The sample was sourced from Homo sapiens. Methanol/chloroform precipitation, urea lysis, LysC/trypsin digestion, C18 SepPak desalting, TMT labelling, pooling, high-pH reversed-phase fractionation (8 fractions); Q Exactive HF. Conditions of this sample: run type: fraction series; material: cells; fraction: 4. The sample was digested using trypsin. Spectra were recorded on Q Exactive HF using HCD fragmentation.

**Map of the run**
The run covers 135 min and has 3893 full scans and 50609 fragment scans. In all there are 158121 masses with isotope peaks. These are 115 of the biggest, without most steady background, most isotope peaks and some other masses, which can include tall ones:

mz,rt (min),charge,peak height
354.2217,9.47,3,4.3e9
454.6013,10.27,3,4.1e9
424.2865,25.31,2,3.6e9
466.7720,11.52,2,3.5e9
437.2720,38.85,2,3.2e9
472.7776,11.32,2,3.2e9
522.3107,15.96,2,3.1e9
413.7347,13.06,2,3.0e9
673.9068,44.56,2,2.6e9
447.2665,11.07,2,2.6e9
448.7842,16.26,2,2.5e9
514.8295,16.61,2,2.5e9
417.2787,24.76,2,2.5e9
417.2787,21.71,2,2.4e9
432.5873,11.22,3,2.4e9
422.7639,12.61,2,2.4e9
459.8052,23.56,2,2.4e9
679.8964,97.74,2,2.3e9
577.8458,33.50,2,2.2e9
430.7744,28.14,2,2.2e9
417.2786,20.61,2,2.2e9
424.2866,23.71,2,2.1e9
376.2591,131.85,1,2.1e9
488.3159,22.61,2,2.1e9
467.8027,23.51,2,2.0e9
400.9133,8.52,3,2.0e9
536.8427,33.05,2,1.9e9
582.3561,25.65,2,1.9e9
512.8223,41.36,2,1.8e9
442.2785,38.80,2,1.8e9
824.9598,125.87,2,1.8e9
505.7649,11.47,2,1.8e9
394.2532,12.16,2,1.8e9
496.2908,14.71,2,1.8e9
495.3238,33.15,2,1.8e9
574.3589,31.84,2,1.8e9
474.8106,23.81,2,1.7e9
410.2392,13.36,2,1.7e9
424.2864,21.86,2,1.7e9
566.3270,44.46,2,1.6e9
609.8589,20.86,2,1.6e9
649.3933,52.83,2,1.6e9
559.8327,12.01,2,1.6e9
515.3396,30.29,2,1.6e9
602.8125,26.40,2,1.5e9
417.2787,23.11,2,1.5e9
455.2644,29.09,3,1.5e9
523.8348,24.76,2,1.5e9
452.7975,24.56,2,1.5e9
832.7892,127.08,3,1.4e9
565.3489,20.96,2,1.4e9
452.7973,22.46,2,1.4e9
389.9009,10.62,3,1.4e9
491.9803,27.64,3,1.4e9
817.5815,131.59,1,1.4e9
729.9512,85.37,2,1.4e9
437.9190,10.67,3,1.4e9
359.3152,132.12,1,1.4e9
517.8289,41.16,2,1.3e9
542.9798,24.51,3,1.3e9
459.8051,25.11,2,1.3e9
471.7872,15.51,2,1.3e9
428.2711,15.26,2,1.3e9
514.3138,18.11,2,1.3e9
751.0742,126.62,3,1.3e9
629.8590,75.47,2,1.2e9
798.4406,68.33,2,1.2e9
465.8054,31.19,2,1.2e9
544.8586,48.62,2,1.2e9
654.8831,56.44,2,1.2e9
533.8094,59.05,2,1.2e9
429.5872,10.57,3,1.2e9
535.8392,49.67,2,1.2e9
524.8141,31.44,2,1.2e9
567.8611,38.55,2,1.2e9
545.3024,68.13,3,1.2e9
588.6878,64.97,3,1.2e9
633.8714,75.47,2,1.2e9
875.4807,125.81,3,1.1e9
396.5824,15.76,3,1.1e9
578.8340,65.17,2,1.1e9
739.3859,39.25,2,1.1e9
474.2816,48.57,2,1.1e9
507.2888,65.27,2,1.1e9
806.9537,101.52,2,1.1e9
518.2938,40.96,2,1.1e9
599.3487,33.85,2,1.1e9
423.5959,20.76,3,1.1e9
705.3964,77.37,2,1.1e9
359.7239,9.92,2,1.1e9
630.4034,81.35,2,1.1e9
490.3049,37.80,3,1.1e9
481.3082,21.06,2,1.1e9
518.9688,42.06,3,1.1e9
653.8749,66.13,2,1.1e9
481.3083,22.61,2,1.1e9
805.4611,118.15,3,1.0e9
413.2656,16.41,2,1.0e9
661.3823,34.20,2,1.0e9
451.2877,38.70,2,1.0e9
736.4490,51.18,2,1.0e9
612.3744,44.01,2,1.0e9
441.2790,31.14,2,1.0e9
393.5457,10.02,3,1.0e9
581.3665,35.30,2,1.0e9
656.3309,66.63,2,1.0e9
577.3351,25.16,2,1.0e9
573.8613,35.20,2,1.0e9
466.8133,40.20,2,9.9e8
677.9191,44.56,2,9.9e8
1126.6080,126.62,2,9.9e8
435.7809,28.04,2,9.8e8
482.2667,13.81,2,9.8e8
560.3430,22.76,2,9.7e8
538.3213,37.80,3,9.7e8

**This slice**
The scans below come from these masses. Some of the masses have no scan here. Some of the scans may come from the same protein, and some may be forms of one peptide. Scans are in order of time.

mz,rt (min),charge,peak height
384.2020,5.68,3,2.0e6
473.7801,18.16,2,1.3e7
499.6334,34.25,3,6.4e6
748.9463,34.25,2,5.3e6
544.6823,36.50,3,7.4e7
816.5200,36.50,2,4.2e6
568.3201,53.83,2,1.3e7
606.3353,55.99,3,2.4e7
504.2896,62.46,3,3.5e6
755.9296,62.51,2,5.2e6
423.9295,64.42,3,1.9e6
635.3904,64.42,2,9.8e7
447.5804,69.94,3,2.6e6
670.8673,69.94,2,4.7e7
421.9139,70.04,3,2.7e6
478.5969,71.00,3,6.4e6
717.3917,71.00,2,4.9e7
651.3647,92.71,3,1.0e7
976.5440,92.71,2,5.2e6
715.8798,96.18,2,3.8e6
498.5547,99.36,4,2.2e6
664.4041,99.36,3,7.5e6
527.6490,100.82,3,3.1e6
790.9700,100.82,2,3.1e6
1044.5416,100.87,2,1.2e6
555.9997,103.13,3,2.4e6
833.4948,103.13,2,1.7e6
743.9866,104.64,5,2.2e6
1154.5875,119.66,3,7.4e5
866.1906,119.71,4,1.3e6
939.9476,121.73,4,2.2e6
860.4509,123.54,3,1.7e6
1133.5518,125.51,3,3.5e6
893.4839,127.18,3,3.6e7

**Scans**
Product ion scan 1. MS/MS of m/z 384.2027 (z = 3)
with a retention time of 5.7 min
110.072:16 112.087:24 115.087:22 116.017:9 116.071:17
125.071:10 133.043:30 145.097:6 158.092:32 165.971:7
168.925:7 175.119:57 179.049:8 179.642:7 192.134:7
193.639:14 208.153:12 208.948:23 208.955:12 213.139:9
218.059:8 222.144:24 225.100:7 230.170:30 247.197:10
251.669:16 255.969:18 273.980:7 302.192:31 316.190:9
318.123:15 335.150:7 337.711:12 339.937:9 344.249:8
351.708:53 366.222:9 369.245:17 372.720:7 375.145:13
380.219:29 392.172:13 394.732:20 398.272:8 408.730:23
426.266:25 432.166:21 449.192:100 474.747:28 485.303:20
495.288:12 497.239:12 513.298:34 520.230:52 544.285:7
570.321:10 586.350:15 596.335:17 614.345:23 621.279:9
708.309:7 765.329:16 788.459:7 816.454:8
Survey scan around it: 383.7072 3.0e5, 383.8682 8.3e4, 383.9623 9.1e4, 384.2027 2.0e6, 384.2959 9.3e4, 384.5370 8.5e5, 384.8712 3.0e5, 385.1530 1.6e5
Peptide: [TMT6plex]-RGSTAGGC[Carbamidomethyl]R (near certain)
Peak labels: 112.09 [Imm-R-17], 133.04 [Imm-C(cam)], 158.09 [y1-17], 175.12 [y1], 193.64 [b1(2+)], 218.06 [internal GC[Carbamidomethyl]], 225.10 [y4(2+)], 230.17 [cleaved tag], 316.19 [b4(2+)], 318.12 [y2-17], 335.15 [y2], 351.71 [b5(2+)], 375.15 [y3-17], 380.22 [b6(2+)], 392.17 [y3], 408.73 [b7(2+)], 426.27 [b2-17], 432.17 [y4-17], 449.19 [y4], 513.30 [b3-17], 520.23 [y5], 614.35 [b4-17], 621.28 [y6], 708.31 [y7], 765.33 [y8], 788.46 [a7], 816.45 [b7]

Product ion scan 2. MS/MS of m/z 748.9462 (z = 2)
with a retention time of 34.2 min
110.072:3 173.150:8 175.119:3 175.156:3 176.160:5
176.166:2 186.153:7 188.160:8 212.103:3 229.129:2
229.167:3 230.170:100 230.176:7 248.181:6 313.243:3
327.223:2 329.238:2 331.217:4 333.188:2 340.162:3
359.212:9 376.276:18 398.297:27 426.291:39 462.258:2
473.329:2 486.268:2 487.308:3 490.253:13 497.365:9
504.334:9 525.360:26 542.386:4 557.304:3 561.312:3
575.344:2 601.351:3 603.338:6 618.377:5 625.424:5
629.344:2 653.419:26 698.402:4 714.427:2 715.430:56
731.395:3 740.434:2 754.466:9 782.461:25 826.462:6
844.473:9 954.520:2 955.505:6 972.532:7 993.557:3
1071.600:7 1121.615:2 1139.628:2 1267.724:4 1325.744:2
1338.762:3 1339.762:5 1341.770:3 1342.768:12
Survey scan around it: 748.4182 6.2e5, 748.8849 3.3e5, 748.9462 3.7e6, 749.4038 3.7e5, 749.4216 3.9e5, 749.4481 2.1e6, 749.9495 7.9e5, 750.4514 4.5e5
Peptide: [TMT6plex]-PVVQEPNQK[TMT6plex] (near certain)
Peak labels: 212.10 [internal PN], 230.17 [cleaved tag], 327.22 [b1], 340.16 [internal PNQ], 376.28 [y1], 398.30 [a2], 426.29 [b2], 487.31 [y2-17], 497.37 [a3], 504.33 [y2], 525.36 [b3], 601.35 [y3-17], 618.38 [y3], 625.42 [a4], 653.42 [b4], 698.40 [y4-17], 715.43 [y4], 740.43 [prec-17(2+)], 754.47 [a5], 782.46 [b5], 826.46 [y5-18], 844.47 [y5], 954.52 [y6-18], 955.51 [y6-17], 972.53 [y6], 993.56 [b7], 1071.60 [y7], 1121.62 [b8]

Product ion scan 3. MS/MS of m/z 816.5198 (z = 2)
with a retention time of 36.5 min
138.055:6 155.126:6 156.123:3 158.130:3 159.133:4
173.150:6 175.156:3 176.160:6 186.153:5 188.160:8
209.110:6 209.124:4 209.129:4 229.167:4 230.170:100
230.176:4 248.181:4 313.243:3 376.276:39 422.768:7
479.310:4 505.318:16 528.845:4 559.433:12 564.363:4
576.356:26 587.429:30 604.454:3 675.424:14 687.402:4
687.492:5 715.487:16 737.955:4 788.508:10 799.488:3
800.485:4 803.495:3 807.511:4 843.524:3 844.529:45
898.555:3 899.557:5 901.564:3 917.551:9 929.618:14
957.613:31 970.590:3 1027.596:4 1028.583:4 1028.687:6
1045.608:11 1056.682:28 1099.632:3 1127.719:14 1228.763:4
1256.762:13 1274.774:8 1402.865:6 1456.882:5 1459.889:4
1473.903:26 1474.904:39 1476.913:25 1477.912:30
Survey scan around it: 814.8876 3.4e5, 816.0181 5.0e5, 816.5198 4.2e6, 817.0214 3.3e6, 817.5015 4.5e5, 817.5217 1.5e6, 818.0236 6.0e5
Peptide: [TMT6plex]-K[TMT6plex]QEIVAEK[TMT6plex] (near certain)
Peak labels: 230.17 [cleaved tag], 376.28 [y1], 479.31 [b4(2+)], 505.32 [y2], 528.85 [b5(2+)], 559.43 [a1], 564.36 [b6(2+)], 576.36 [y3], 587.43 [b1], 675.42 [y4], 687.49 [a2], 715.49 [b2], 788.51 [y5], 807.51 [prec-18(2+)], 844.53 [b3], 917.55 [y6], 929.62 [a4], 957.61 [b4], 1027.60 [y7-18], 1028.58 [y7-17], 1028.69 [a5], 1045.61 [y7], 1056.68 [b5], 1127.72 [b6], 1228.76 [a7], 1256.76 [b7]

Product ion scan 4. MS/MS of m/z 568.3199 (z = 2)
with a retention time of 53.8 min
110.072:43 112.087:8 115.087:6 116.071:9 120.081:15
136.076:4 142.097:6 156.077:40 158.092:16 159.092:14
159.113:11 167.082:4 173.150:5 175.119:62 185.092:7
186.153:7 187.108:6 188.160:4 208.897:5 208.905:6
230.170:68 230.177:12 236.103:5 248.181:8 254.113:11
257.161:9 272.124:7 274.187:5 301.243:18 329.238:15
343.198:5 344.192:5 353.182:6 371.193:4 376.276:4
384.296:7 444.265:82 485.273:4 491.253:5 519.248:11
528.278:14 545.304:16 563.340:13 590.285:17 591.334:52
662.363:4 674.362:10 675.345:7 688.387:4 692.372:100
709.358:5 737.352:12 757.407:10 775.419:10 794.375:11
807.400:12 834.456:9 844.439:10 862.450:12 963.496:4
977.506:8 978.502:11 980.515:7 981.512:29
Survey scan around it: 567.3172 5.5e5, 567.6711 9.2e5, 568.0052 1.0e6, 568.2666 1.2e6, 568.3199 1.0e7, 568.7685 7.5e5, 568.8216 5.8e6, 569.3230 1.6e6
Peptide: [TMT6plex]-VDFPSSVR (near certain)
Peak labels: 112.09 [Imm-R-17], 120.08 [Imm-F], 158.09 [y1-17], 159.11 [internal SV-28], 167.08 [internal PS-18], 175.12 [y1], 185.09 [internal PS], 187.11 [internal SV], 230.17 [cleaved tag], 254.11 [internal PSS-18], 257.16 [y2-17], 272.12 [internal PSS], 274.19 [y2], 301.24 [a1], 329.24 [b1], 344.19 [y3-17], 371.19 [internal PSSV], 444.27 [b2], 528.28 [y5-17], 545.30 [y5], 563.34 [a3], 591.33 [b3], 674.36 [y6-18], 675.35 [y6-17], 688.39 [b4], 692.37 [y6], 757.41 [b5-18], 775.42 [b5], 807.40 [y7], 834.46 [a6], 844.44 [b6-18], 862.45 [b6]

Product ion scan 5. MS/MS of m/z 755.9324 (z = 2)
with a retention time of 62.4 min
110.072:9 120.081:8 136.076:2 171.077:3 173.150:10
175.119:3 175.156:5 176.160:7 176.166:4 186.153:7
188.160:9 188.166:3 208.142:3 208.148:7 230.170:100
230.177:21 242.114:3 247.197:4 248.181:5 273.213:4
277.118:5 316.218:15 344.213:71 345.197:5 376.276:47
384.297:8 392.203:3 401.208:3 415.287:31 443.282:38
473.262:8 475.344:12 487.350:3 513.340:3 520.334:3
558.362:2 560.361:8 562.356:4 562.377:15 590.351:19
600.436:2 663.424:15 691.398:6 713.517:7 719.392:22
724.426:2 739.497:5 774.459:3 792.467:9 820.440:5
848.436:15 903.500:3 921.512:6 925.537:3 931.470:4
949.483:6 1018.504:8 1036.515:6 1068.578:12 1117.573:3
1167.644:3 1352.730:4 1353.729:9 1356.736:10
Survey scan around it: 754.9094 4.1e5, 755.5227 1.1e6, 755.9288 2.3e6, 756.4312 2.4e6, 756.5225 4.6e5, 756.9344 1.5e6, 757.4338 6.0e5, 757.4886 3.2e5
Peptide: [TMT6plex]-NVFEETSVK[TMT6plex] (near certain)
Peak labels: 120.08 [Imm-F], 230.17 [cleaved tag], 277.12 [internal FE], 316.22 [a1], 344.21 [b1], 376.28 [y1], 415.29 [a2], 443.28 [b2], 475.34 [y2], 562.36 [a3], 562.38 [y3], 590.35 [b3], 663.42 [y4], 691.40 [a4], 719.39 [b4], 774.46 [y5-18], 792.47 [y5], 820.44 [a5], 848.44 [b5], 903.50 [y6-18], 921.51 [y6], 931.47 [b6-18], 949.48 [b6], 1018.50 [b7-18], 1036.52 [b7], 1068.58 [y7], 1117.57 [b8-18], 1167.64 [y8]

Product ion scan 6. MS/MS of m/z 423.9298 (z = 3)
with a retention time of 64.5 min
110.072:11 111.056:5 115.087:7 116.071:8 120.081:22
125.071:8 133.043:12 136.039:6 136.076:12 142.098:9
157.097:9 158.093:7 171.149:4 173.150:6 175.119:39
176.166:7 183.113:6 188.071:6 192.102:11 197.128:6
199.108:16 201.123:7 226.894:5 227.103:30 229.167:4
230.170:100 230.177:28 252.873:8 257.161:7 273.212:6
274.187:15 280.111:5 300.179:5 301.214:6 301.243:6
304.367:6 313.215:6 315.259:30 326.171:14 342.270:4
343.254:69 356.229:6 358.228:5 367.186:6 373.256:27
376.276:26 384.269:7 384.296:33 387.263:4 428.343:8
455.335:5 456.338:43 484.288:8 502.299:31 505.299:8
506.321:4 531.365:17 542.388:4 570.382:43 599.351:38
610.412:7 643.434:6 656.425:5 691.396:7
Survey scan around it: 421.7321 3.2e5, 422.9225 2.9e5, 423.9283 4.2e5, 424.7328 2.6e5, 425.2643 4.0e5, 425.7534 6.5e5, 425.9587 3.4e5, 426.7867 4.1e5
Peptide: [TMT6plex]-IINTPEVVR (near certain)
Peak labels: 158.09 [y1-17], 175.12 [y1], 199.11 [internal TP], 227.10 [internal PE], 230.17 [cleaved tag], 257.16 [y2-17], 274.19 [y2], 300.18 [y5(2+)], 315.26 [a1], 326.17 [internal PEV], 343.25 [b1], 356.23 [y3-17], 373.26 [y3], 428.34 [a2], 456.34 [b2], 484.29 [y4-18], 502.30 [y4], 542.39 [a3], 570.38 [b3], 599.35 [y5]

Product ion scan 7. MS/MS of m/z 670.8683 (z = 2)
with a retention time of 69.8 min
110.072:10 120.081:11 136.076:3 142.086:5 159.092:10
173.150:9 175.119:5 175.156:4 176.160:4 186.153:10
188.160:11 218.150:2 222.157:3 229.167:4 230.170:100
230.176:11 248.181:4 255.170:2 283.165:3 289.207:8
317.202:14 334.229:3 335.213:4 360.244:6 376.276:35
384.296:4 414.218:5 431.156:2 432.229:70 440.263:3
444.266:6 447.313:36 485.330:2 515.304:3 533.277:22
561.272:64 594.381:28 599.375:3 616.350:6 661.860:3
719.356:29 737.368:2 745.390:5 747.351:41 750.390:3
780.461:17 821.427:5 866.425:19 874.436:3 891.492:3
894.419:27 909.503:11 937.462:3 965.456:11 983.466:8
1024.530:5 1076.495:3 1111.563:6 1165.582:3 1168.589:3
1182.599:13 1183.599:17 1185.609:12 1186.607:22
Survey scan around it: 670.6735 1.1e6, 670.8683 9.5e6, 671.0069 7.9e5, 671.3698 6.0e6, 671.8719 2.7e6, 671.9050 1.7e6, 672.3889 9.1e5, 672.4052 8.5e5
Peptide: [TMT6plex]-SDEWFAK[TMT6plex] (near certain)
Peak labels: 120.08 [Imm-F], 159.09 [Imm-W], 230.17 [cleaved tag], 289.21 [a1], 317.20 [b1], 376.28 [y1], 414.22 [b2-18], 431.16 [internal DEW], 432.23 [b2], 447.31 [y2], 533.28 [a3], 561.27 [b3], 594.38 [y3], 661.86 [prec-18(2+)], 719.36 [a4], 747.35 [b4], 780.46 [y4], 866.43 [a5], 891.49 [y5-18], 894.42 [b5], 909.50 [y5], 937.46 [a6], 965.46 [b6], 1024.53 [y6]

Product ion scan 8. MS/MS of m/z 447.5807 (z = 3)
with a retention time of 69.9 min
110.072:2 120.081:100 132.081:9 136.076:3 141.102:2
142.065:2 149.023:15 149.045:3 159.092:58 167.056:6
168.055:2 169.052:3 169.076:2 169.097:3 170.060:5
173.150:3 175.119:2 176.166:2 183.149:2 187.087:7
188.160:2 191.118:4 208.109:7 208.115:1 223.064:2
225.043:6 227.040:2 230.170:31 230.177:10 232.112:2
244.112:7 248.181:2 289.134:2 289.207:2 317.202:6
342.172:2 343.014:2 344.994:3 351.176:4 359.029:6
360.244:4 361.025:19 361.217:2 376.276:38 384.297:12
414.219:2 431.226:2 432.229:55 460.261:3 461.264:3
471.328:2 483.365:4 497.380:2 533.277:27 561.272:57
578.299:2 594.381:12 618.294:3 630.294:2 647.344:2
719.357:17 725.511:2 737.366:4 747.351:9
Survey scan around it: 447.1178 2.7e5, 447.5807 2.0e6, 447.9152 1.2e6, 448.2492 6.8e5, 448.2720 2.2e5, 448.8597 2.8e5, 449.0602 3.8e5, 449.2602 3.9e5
Same neutral mass as scan 7, at another charge and at about the same time. Shared peaks include that scan's b1, b2, b3, b4, y1 and y3.
Peptide: [TMT6plex]-SDEWFAK[TMT6plex] (likely)
Peak labels: 120.08 [Imm-F], 159.09 [Imm-W], 230.17 [cleaved tag], 289.21 [a1], 317.20 [b1], 376.28 [y1], 414.22 [b2-18], 432.23 [b2], 533.28 [a3], 561.27 [b3], 594.38 [y3], 719.36 [a4], 747.35 [b4]

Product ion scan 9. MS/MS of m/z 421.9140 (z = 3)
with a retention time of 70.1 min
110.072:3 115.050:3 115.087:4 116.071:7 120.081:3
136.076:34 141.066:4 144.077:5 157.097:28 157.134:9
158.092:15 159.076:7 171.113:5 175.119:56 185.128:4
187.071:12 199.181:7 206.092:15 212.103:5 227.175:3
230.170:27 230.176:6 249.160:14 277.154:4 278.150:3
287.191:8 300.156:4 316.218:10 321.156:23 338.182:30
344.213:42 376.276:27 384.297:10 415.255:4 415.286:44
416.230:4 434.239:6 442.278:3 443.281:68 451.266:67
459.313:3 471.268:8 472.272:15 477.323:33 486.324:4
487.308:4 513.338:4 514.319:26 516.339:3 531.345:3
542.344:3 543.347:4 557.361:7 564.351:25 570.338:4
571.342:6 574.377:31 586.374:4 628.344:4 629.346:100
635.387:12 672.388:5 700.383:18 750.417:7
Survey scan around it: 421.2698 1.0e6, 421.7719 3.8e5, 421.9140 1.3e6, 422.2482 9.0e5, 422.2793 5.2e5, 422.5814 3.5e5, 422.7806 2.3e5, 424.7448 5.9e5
Peptide: [TMT6plex]-GGVADALLYR (near certain)
Peak labels: 136.08 [Imm-Y], 157.10 [internal GV], 157.13 [internal AL-28], 158.09 [y1-17], 159.08 [internal AD-28], 171.11 [internal VA], 175.12 [y1], 185.13 [internal AL], 187.07 [internal AD], 199.18 [internal LL-28], 227.18 [internal LL], 230.17 [cleaved tag], 249.16 [internal LY-28], 277.15 [internal LY], 287.19 [b1], 300.16 [internal DAL], 316.22 [a2], 321.16 [y2-17], 338.18 [y2], 344.21 [b2], 415.29 [a3], 434.24 [y3-17], 443.28 [b3], 451.27 [y3], 486.32 [a4], 514.32 [b4], 564.35 [y4], 629.35 [b5], 635.39 [y5], 672.39 [a6], 700.38 [b6], 750.42 [y6]

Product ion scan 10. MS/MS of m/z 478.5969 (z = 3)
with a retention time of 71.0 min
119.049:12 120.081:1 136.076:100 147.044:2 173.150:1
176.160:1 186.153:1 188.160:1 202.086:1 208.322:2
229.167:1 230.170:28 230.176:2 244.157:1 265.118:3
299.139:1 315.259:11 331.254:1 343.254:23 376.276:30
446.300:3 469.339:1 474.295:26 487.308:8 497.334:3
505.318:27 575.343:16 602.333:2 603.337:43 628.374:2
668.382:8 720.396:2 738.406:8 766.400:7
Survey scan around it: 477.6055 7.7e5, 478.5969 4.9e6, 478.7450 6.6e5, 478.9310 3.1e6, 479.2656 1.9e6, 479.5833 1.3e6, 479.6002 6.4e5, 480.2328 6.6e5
Peptide: [TMT6plex]-IMEYYEK[TMT6plex] (near certain)
Peak labels: 136.08 [Imm-Y], 230.17 [cleaved tag], 244.16 [y2-18(2+)], 315.26 [a1], 343.25 [b1], 376.28 [y1], 446.30 [a2], 474.30 [b2], 487.31 [y2-18], 505.32 [y2], 575.34 [a3], 603.34 [b3], 668.38 [y3], 738.41 [a4], 766.40 [b4]

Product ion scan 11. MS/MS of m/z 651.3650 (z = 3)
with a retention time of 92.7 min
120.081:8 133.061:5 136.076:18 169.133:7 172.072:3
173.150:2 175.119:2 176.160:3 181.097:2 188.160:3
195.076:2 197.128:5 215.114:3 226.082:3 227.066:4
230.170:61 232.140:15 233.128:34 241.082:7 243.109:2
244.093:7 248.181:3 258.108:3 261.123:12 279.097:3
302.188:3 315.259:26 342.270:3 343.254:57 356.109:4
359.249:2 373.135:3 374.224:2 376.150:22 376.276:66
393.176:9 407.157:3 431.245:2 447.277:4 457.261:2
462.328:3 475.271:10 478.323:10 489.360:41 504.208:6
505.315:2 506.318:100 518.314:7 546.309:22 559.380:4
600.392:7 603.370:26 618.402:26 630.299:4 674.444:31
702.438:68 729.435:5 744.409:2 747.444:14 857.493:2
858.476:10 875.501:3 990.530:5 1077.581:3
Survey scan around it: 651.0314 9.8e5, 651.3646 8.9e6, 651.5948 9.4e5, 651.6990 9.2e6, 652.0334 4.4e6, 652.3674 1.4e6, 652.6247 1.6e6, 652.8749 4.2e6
Peptide: [TMT6plex]-IYPVPYDQEELK[TMT6plex] (near certain)
Peak labels: 136.08 [Imm-Y], 169.13 [internal PV-28], 197.13 [internal PV], 230.17 [cleaved tag], 233.13 [internal YP-28], 244.09 [internal DQ], 258.11 [internal QE], 261.12 [internal YP], 279.10 [internal YD], 315.26 [a1], 343.25 [b1], 359.25 [y1-17], 373.14 [internal DQE], 374.22 [y4(2+)], 376.15 [internal PYD], 376.28 [y1], 407.16 [internal YDQ], 478.32 [a2], 489.36 [y2], 504.21 [internal PYDQ], 506.32 [b2], 600.39 [y3-18], 603.37 [b3], 618.40 [y3], 674.44 [a4], 702.44 [b4], 729.44 [y4-18], 747.44 [y4], 857.49 [y5-18], 858.48 [y5-17], 875.50 [y5], 990.53 [y6], 1077.58 [b7]

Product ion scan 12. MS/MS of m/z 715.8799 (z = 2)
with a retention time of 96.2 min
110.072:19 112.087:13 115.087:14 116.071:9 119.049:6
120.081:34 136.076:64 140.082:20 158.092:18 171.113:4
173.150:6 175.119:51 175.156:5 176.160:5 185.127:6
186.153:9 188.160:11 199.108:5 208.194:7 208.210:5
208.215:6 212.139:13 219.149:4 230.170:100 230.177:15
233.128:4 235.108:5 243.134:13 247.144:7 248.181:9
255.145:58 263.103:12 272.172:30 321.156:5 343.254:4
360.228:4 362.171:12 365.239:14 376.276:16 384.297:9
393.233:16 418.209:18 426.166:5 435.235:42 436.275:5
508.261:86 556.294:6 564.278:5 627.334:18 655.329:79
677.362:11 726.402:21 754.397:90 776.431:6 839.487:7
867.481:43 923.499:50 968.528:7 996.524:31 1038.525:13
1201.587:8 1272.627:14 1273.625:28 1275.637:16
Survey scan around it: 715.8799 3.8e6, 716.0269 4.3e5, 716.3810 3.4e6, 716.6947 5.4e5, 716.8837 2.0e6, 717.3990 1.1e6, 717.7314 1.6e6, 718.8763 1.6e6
Peptide: [TMT6plex]-YDFVLEYPR (near certain)
Peak labels: 112.09 [Imm-R-17], 120.08 [Imm-F], 136.08 [Imm-Y], 158.09 [y1-17], 175.12 [y1], 219.15 [internal FV-28], 230.17 [cleaved tag], 235.11 [internal DF-28], 243.13 [internal LE], 247.14 [internal FV], 255.15 [y2-17], 263.10 [internal DF], 272.17 [y2], 360.23 [internal FVL], 362.17 [internal DFV], 365.24 [a1], 393.23 [b1], 418.21 [y3-17], 435.24 [y3], 508.26 [b2], 564.28 [y4], 627.33 [a3], 655.33 [b3], 677.36 [y5], 726.40 [a4], 754.40 [b4], 776.43 [y6], 839.49 [a5], 867.48 [b5], 923.50 [y7], 968.53 [a6], 996.52 [b6], 1038.53 [y8]

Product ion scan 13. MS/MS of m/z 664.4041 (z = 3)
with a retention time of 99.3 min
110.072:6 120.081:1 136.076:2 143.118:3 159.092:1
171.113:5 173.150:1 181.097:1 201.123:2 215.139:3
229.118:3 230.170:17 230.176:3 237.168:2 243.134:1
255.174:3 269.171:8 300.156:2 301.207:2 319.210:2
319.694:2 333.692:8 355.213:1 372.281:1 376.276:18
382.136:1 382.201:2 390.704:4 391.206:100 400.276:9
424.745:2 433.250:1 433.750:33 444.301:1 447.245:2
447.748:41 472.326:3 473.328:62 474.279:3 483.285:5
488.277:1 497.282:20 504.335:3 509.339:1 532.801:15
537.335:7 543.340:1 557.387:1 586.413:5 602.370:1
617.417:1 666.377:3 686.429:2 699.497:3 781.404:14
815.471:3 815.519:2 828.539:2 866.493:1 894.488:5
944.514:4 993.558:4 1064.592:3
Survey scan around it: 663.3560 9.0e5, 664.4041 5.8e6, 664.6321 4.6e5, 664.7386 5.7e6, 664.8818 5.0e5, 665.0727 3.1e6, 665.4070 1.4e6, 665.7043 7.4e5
Peptide: [TMT6plex]-AVHEDIVAVELLPK[TMT6plex] (near certain)
Peak labels: 110.07 [Imm-H], 143.12 [internal VA-28], 171.11 [internal VA], 201.12 [internal DI-28], 215.14 [internal EL-28], 229.12 [internal DI], 230.17 [cleaved tag], 237.17 [y2(2+)], 243.13 [internal EL], 269.17 [b3(2+)], 300.16 [internal AVE], 301.21 [b1], 333.69 [b4(2+)], 372.28 [a2], 376.28 [y1], 382.14 [internal HED], 382.20 [b5-18(2+)], 391.21 [b5(2+)], 400.28 [b2], 447.75 [b6(2+)], 473.33 [y2], 488.28 [b7-18(2+)], 497.28 [b7(2+)], 509.34 [a3], 532.80 [b8(2+)], 537.34 [b3], 586.41 [y3], 666.38 [b4], 699.50 [y4], 781.40 [b5], 828.54 [y5], 866.49 [a6], 894.49 [b6], 993.56 [b7], 1064.59 [b8]

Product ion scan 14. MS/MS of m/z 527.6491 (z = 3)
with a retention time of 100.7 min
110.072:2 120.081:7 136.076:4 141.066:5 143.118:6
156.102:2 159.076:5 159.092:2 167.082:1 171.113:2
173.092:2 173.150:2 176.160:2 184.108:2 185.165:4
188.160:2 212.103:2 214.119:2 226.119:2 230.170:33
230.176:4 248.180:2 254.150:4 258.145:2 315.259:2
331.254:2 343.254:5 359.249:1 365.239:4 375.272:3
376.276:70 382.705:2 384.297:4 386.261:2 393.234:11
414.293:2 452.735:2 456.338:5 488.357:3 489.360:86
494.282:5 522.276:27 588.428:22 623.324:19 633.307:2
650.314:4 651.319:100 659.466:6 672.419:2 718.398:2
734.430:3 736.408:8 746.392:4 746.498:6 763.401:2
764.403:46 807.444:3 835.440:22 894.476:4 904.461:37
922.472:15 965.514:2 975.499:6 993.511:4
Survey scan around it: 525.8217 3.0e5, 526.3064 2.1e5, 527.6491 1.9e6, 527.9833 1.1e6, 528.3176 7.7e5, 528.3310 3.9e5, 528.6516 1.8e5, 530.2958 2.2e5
Peptide: [TMT6plex]-YEELASAVLK[TMT6plex] (near certain)
Peak labels: 136.08 [Imm-Y], 141.07 [internal AS-18], 143.12 [internal AV-28], 159.08 [internal AS], 171.11 [internal AV], 230.17 [cleaved tag], 258.15 [internal SAV], 359.25 [y1-17], 365.24 [a1], 376.28 [y1], 393.23 [b1], 489.36 [y2], 494.28 [a2], 522.28 [b2], 588.43 [y3], 623.32 [a3], 633.31 [b3-18], 651.32 [b3], 659.47 [y4], 736.41 [a4], 746.39 [b4-18], 746.50 [y5], 764.40 [b4], 807.44 [a5], 835.44 [b5], 894.48 [a6], 904.46 [b6-18], 922.47 [b6], 965.51 [a7], 975.50 [b7-18], 993.51 [b7]

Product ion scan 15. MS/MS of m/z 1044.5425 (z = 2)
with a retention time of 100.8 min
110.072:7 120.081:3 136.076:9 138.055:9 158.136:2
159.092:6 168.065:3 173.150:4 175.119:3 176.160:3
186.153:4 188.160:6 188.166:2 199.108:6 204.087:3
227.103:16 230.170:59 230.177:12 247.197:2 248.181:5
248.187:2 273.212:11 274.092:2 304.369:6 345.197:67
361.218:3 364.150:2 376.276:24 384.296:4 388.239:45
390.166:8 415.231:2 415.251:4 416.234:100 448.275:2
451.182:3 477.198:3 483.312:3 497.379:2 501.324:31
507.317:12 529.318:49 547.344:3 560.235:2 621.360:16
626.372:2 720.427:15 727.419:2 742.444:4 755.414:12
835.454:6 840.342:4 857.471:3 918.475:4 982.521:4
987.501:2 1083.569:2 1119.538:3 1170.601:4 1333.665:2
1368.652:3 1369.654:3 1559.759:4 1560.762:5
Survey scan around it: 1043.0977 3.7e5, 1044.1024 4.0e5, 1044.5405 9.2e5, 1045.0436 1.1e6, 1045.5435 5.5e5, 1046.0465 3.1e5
Peptide: [TMT6plex]-DALPEYSTFDVNMK[TMT6plex] (near certain)
Peak labels: 120.08 [Imm-F], 136.08 [Imm-Y], 199.11 [internal PE-28], 227.10 [internal PE], 230.17 [cleaved tag], 345.20 [b1], 364.15 [internal TFD], 376.28 [y1], 388.24 [a2], 390.17 [internal PEY], 416.23 [b2], 451.18 [internal STFD], 477.20 [internal PEYS], 501.32 [a3], 507.32 [y2], 529.32 [b3], 621.36 [y3], 626.37 [b4], 720.43 [y4], 727.42 [a5], 755.41 [b5], 835.45 [y5], 918.48 [b6], 982.52 [y6], 987.50 [b7-18], 1083.57 [y7], 1170.60 [y8], 1333.67 [y9], 1368.65 [b10], 1369.65 [b10 M+1], 1559.76 [y11], 1560.76 [y11 M+1]

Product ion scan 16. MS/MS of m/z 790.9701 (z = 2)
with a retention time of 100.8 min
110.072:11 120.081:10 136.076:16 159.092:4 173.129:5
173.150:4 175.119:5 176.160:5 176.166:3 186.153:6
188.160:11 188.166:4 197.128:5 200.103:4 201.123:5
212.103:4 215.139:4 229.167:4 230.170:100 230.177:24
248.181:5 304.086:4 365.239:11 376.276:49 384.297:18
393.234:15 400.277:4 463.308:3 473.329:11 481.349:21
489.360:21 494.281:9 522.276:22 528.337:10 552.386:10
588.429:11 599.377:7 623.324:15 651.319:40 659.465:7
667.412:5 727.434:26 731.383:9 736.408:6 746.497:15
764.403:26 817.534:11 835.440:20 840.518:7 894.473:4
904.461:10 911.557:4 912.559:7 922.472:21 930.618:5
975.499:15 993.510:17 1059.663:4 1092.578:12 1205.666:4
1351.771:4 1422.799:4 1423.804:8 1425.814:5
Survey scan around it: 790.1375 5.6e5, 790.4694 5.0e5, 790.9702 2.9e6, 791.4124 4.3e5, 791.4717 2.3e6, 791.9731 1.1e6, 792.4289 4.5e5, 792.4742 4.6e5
The same neutral mass as scan 14, at another charge and at about the same time. Recurring here: that scan's b5, b6, b7, y1, y2, y3, y4 and y5.
Peptide: [TMT6plex]-YEELASAVLK[TMT6plex] (near certain)
Peak labels: 136.08 [Imm-Y], 230.17 [cleaved tag], 365.24 [a1], 376.28 [y1], 393.23 [b1], 489.36 [y2], 494.28 [a2], 522.28 [b2], 588.43 [y3], 623.32 [a3], 651.32 [b3], 659.47 [y4], 736.41 [a4], 746.50 [y5], 764.40 [b4], 817.53 [y6], 835.44 [b5], 894.47 [a6], 904.46 [b6-18], 922.47 [b6], 930.62 [y7], 975.50 [b7-18], 993.51 [b7], 1059.66 [y8], 1092.58 [b8], 1205.67 [b9]

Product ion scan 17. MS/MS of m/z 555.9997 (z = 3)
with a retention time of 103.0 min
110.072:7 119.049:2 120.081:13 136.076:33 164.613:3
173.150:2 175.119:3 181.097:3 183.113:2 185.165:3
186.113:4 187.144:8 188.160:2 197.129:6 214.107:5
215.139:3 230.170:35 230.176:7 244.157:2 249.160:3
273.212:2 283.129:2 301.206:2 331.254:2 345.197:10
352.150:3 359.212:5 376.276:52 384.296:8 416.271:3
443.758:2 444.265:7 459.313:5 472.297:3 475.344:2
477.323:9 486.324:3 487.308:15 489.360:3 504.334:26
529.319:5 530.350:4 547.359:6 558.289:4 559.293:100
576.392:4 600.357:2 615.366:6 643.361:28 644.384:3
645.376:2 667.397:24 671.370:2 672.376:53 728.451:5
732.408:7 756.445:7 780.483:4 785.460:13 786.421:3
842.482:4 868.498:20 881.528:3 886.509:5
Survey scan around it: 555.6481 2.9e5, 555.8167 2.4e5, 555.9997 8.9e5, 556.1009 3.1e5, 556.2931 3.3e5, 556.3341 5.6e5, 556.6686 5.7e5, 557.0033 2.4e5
Peptide: [TMT6plex]-DVDIITLYQK[TMT6plex] (near certain)
Peak labels: 136.08 [Imm-Y], 187.14 [internal IT-28], 197.13 [internal IT-18], 215.14 [internal IT], 230.17 [cleaved tag], 244.16 [y2-17(2+)], 345.20 [b1], 376.28 [y1], 416.27 [a2], 444.27 [b2], 486.32 [y2-18], 487.31 [y2-17], 504.33 [y2], 559.29 [b3], 644.38 [a4], 667.40 [y3], 672.38 [b4], 780.48 [y4], 785.46 [b5], 868.50 [b6-18], 881.53 [y5], 886.51 [b6]

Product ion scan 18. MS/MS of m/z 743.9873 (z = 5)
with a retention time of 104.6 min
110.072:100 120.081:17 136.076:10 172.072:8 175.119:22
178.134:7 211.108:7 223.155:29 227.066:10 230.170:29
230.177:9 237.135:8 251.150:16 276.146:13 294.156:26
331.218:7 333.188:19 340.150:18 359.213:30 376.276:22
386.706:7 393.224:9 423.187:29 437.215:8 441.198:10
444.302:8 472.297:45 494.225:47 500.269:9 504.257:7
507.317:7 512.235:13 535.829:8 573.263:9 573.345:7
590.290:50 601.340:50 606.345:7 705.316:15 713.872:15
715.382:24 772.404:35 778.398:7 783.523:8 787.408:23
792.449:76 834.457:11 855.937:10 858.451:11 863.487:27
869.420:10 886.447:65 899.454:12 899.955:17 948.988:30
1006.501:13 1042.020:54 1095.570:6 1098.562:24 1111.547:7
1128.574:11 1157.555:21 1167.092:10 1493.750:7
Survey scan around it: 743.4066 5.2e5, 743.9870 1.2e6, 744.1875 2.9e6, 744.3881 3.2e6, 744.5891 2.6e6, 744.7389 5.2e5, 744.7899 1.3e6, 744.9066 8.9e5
Peptide: [TMT6plex]-ELENGNLEVGVHIADVSHFIRPGNALDQESAR (near certain)
Peak labels: 110.07 [Imm-H], 120.08 [Imm-F], 172.07 [internal NG], 175.12 [y1], 223.16 [internal HI-28], 230.17 [cleaved tag], 237.14 [internal VH], 251.15 [internal HI], 294.16 [internal GVH], 331.22 [a1], 333.19 [y3], 359.21 [b1], 393.22 [internal VGVH], 437.22 [internal HIAD], 444.30 [a2], 472.30 [b2], 573.26 [y5-17], 573.35 [a3], 590.29 [y5], 601.34 [b3], 705.32 [y6], 713.87 [y13(2+)], 715.38 [b4], 772.40 [b5], 778.40 [y21(3+)], 787.41 [y14(2+)], 855.94 [y15(2+)], 858.45 [a6], 869.42 [b6-17], 886.45 [b6], 899.45 [y16(2+)], 899.96 [y16(2+) M+1], 948.99 [y17(2+)], 1006.50 [y18(2+)], 1042.02 [y19(2+)], 1098.56 [y20(2+)], 1111.55 [b8-17], 1128.57 [b8], 1157.56 [y11], 1167.09 [y21(2+)]

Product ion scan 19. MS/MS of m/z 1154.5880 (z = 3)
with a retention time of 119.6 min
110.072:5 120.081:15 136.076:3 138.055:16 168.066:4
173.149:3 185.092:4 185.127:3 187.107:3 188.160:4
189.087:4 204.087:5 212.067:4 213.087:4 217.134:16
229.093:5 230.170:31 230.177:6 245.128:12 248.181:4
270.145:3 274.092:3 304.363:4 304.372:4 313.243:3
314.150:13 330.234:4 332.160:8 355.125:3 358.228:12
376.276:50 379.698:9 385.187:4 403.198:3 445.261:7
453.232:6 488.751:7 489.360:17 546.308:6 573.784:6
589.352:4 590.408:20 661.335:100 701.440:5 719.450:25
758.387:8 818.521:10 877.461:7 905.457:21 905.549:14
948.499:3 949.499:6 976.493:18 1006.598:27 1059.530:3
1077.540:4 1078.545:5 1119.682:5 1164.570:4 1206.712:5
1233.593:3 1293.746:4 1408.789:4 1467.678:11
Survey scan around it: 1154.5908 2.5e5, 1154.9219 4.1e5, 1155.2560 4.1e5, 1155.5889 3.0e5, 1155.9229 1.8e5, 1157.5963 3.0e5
Peptide: [TMT6plex]-QSTDPFATSSTDPFSAANNSSITSVETLK[TMT6plex] (near certain)
Peak labels: 120.08 [Imm-F], 185.09 [internal DP-28], 187.11 [internal SV], 189.09 [internal ST], 213.09 [internal DP], 217.13 [internal PF-28], 229.09 [internal NN], 230.17 [cleaved tag], 245.13 [internal PF], 314.15 [internal PFS-18], 330.23 [a1], 332.16 [internal PFS], 358.23 [b1], 376.28 [y1], 403.20 [internal PFSA], 445.26 [b2], 489.36 [y2], 546.31 [b3], 590.41 [y3], 661.34 [b4], 701.44 [y4-18], 719.45 [y4], 758.39 [b5], 818.52 [y5], 877.46 [a6], 905.46 [b6], 905.55 [y6], 948.50 [a7], 949.50 [y16(2+)], 976.49 [b7], 1006.60 [y7], 1059.53 [b8-18], 1077.54 [b8], 1078.55 [b8 M+1], 1119.68 [y8], 1164.57 [b9], 1206.71 [y9], 1233.59 [b10-18], 1293.75 [y10], 1467.68 [b12]

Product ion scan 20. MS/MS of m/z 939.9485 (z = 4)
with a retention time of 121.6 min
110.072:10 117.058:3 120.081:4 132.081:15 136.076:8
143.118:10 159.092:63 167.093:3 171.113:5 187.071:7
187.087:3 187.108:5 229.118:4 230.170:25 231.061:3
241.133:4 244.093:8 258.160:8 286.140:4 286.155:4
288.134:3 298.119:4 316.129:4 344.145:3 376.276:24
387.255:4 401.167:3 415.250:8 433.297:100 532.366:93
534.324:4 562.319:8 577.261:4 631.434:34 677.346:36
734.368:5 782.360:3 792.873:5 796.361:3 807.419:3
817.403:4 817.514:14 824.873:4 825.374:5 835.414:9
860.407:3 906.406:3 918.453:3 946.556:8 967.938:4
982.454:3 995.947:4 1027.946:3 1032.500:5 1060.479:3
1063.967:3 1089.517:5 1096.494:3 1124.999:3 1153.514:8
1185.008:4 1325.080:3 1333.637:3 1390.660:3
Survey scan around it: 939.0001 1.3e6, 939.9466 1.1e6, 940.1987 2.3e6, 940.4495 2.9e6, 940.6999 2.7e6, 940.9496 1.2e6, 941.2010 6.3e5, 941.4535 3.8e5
Peptide: [TMT6plex]-GGAFDGTM[Oxidation]NGPFGHGYGEGAGEGIDDVEWVVGK[TMT6plex] (near certain)
Peak labels: 110.07 [Imm-H], 120.08 [Imm-F], 136.08 [Imm-Y], 143.12 [internal GI-28], 159.09 [Imm-W], 171.11 [internal GI], 187.07 [internal GE], 229.12 [internal ID], 230.17 [cleaved tag], 231.06 [internal DD], 244.09 [internal GEG], 258.16 [internal WV-28], 286.14 [internal GID], 286.16 [internal WV], 288.13 [internal EW-28], 298.12 [internal EW-18], 316.13 [internal EW], 344.15 [internal IDD], 376.28 [y1], 387.26 [a3], 401.17 [internal GIDD], 415.25 [b3], 433.30 [y2], 532.37 [y3], 534.32 [a4], 562.32 [b4], 631.43 [y4], 677.35 [b5], 734.37 [b6], 796.36 [b14(2+)], 807.42 [y13-18(2+)], 817.40 [b7-18], 817.51 [y5], 824.87 [b15(2+)], 825.37 [b15(2+) M+1], 835.41 [b7], 906.41 [b16(2+)], 918.45 [b8-64], 946.56 [y6], 982.45 [b8], 1027.95 [b19(2+)], 1032.50 [b9-64], 1089.52 [b10-64], 1096.49 [b9], 1153.51 [b10], 1185.01 [b23(2+)], 1333.64 [b12-64], 1390.66 [b13-64]

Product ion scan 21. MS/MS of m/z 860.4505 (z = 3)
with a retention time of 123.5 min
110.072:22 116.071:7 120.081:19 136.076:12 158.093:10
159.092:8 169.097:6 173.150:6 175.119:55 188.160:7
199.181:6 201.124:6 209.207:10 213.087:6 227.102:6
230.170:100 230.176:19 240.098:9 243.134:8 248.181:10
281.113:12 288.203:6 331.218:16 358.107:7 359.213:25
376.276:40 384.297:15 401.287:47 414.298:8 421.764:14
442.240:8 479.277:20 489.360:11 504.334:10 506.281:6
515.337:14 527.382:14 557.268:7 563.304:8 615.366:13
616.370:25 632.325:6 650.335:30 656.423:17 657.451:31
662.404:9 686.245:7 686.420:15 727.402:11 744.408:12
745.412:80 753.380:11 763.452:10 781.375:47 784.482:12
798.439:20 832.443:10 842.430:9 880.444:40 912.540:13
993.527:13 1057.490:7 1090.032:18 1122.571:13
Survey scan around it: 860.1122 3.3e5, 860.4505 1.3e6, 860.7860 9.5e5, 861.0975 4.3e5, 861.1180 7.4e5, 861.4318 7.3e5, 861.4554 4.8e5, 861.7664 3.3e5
Peptide: [TMT6plex]-EFGSMVLELNASDDRGIDIIR (near certain)
Peak labels: 120.08 [Imm-F], 158.09 [y1-17], 175.12 [y1], 230.17 [cleaved tag], 288.20 [y2], 331.22 [a1], 359.21 [b1], 401.29 [y3], 421.76 [y7(2+)], 442.24 [internal DRGI], 479.28 [y8(2+)], 506.28 [b2], 563.30 [b3], 632.33 [b4-18], 650.34 [b4], 686.42 [y6], 753.38 [a5], 781.38 [b5], 880.44 [b6], 993.53 [b7], 1090.03 [b18(2+)], 1122.57 [b8]

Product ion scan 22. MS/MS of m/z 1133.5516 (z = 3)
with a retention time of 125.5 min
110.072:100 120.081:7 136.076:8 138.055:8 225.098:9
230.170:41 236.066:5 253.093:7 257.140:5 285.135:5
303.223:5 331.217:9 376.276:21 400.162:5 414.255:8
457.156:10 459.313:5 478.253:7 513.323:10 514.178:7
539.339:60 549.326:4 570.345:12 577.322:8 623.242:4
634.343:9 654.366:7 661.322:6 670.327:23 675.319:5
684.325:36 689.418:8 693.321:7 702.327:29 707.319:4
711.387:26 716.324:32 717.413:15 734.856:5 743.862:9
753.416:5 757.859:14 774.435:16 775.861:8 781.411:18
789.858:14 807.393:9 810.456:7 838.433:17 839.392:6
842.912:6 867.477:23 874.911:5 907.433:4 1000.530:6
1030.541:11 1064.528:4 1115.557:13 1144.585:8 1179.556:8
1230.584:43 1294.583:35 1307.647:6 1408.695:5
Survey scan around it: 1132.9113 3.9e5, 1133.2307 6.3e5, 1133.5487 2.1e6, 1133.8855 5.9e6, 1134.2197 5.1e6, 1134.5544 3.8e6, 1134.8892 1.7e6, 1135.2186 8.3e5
Peptide: [TMT6plex]-TM[Oxidation]VGFGPEDDHFVAELTYNYGVGDYK[TMT6plex] (near certain)
Peak labels: 110.07 [Imm-H], 120.08 [Imm-F], 136.08 [Imm-Y], 225.10 [internal DH-28], 230.17 [cleaved tag], 253.09 [internal DH], 257.14 [internal HF-28], 285.14 [internal HF], 303.22 [a1], 331.22 [b1], 376.28 [y1], 400.16 [internal DHF], 414.26 [b2-64], 457.16 [internal PEDD], 478.25 [b2], 513.32 [b3-64], 539.34 [y2], 549.33 [a3], 570.35 [b4-64], 577.32 [b3], 634.34 [b4], 654.37 [y3], 707.32 [b11-18(2+)], 711.39 [y4], 716.32 [b11(2+)], 717.41 [b5-64], 753.42 [a5], 774.44 [b6-64], 781.41 [b5], 789.86 [b12(2+)], 810.46 [y5], 838.43 [b6], 839.39 [b13(2+)], 867.48 [y6], 874.91 [b14(2+)], 1000.53 [b8-64], 1030.54 [y7], 1064.53 [b8], 1115.56 [b9-64], 1144.59 [y8], 1179.56 [b9], 1230.58 [b10-64], 1294.58 [b10], 1307.65 [y9], 1408.70 [y10]

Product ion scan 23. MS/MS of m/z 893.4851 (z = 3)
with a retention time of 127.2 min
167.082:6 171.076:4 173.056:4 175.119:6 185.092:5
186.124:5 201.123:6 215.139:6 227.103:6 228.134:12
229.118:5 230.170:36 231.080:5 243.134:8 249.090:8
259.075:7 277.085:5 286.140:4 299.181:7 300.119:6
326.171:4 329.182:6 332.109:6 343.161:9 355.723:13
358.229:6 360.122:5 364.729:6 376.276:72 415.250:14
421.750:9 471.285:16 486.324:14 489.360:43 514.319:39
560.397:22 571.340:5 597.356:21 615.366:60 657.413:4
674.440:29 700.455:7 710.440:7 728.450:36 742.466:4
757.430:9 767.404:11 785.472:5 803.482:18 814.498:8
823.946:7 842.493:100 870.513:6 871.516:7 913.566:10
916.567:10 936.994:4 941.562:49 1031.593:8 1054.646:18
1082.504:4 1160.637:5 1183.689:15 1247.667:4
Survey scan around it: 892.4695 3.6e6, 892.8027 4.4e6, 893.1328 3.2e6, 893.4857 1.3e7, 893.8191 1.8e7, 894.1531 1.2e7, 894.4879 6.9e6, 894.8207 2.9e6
Peptide: [TMT6plex]-GAGVTLNVLEM[Oxidation]TSEDLENALK[TMT6plex] (near certain)
Peak labels: 201.12 [internal VT], 215.14 [internal TL], 228.13 [internal LN], 229.12 [internal DL], 230.17 [cleaved tag], 231.08 [internal M[Oxidation]T-18], 243.13 [internal LE], 249.09 [internal M[Oxidation]T], 259.08 [internal EM[Oxidation]-18], 277.09 [internal EM[Oxidation]], 329.18 [internal TLN], 332.11 [internal SED], 358.23 [b2], 376.28 [y1], 415.25 [b3], 486.32 [a4], 489.36 [y2], 514.32 [b4], 560.40 [y3], 597.36 [b5-18], 615.37 [b5], 657.41 [y4-17], 674.44 [y4], 700.46 [a6], 710.44 [b6-18], 728.45 [b6], 785.47 [y5-18], 803.48 [y5], 814.50 [a7], 842.49 [b7], 913.57 [a8], 916.57 [y6], 941.56 [b8], 1031.59 [y7], 1054.65 [b9], 1160.64 [y8], 1183.69 [b10], 1247.67 [y9]

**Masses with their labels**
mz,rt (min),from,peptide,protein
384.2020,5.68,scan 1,[TMT6plex]-RGSTAGGC[Carbamidomethyl]R,CAPN2 (or a close relative)
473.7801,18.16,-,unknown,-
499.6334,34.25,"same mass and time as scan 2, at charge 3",[TMT6plex]-PVVQEPNQK[TMT6plex],MRPL19
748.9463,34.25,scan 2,[TMT6plex]-PVVQEPNQK[TMT6plex],MRPL19
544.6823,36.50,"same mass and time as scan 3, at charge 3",[TMT6plex]-K[TMT6plex]QEIVAEK[TMT6plex],CORO1C
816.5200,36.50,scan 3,[TMT6plex]-K[TMT6plex]QEIVAEK[TMT6plex],CORO1C
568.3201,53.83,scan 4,[TMT6plex]-VDFPSSVR,RFC5
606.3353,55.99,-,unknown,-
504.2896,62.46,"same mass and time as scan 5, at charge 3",[TMT6plex]-NVFEETSVK[TMT6plex],EPS15
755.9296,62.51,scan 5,[TMT6plex]-NVFEETSVK[TMT6plex],EPS15
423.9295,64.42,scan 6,[TMT6plex]-IINTPEVVR,EHD1
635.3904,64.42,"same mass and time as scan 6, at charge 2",[TMT6plex]-IINTPEVVR,EHD1
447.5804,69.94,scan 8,[TMT6plex]-SDEWFAK[TMT6plex] (uncertain),"GLOD4, if the peptide is right"
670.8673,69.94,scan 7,[TMT6plex]-SDEWFAK[TMT6plex],GLOD4
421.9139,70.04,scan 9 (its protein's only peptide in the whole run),[TMT6plex]-GGVADALLYR,COX7A2 (rests on one peptide)
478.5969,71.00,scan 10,[TMT6plex]-IMEYYEK[TMT6plex],ATP6V1E1 (or a close relative)
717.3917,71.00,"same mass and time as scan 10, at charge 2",[TMT6plex]-IMEYYEK[TMT6plex],ATP6V1E1 (or a close relative)
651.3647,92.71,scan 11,[TMT6plex]-IYPVPYDQEELK[TMT6plex],UGT1A6
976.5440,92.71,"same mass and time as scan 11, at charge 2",[TMT6plex]-IYPVPYDQEELK[TMT6plex],UGT1A6
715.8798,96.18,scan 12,[TMT6plex]-YDFVLEYPR,UGT1A6
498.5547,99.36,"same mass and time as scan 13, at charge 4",[TMT6plex]-AVHEDIVAVELLPK[TMT6plex],DIS3
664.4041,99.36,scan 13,[TMT6plex]-AVHEDIVAVELLPK[TMT6plex],DIS3
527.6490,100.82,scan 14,[TMT6plex]-YEELASAVLK[TMT6plex],UGT1A6
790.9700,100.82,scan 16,[TMT6plex]-YEELASAVLK[TMT6plex],UGT1A6
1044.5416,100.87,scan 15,[TMT6plex]-DALPEYSTFDVNMK[TMT6plex],MRPL19
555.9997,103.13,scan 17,[TMT6plex]-DVDIITLYQK[TMT6plex],UGT1A6
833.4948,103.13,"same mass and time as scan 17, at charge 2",[TMT6plex]-DVDIITLYQK[TMT6plex],UGT1A6
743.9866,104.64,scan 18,[TMT6plex]-ELENGNLEVGVHIADVSHFIRPGNALDQESAR,DIS3
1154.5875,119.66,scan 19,[TMT6plex]-QSTDPFATSSTDPFSAANNSSITSVETLK[TMT6plex],EPS15
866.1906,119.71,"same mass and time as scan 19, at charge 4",[TMT6plex]-QSTDPFATSSTDPFSAANNSSITSVETLK[TMT6plex],EPS15
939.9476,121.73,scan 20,[TMT6plex]-GGAFDGTM[Oxidation]NGPFGHGYGEGAGEGIDDVEWVVGK[TMT6plex],EHD1
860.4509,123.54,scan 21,[TMT6plex]-EFGSMVLELNASDDRGIDIIR,RFC5
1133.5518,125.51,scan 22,[TMT6plex]-TM[Oxidation]VGFGPEDDHFVAELTYNYGVGDYK[TMT6plex],GLOD4
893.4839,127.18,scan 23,[TMT6plex]-GAGVTLNVLEM[Oxidation]TSEDLENALK[TMT6plex],UGT1A6 (or a close relative)

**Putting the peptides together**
- Scans 2 and 15: 2 peptides of Large ribosomal subunit protein bL19m (MRPL19, P49406). These scans cover residues 192-214 of its 292 residues.
- Scans 4 and 21: 2 peptides of Replication factor C subunit 5 (RFC5, P40937). These scans cover residues 82-102 and 291-298 of its 340 residues.
- Scans 5 and 19: 2 peptides of Epidermal growth factor receptor substrate 15 (EPS15, P42566). These scans cover residues 661-689 and 755-763 of its 896 residues.
- Scans 6 and 20: 2 peptides of EH domain-containing protein 1 (EHD1, Q9H4M9). These scans cover residues 243-251 and 411-443 of its 534 residues.
- Scans 7 and 22: 2 peptides of Glyoxalase domain-containing protein 4 (GLOD4, Q9HC38). These scans cover residues 71-96 and 299-305 of its 313 residues. Scan 8 may belong here too.
- Scans 11, 12, 14, 16, 17 and 23: 5 peptides of UDP-glucuronosyltransferase 1A6 (UGT1A6, P19224). These scans cover residues 77-88, 229-238, 240-249, 257-265 and 407-427 of its 532 residues. 1 of the peptides could also come from a close relative.
- Scans 13 and 18: 2 peptides of Exosome complex exonuclease RRP44 (DIS3, Q9Y2L1). These scans cover residues 286-299 and 494-525 of its 958 residues.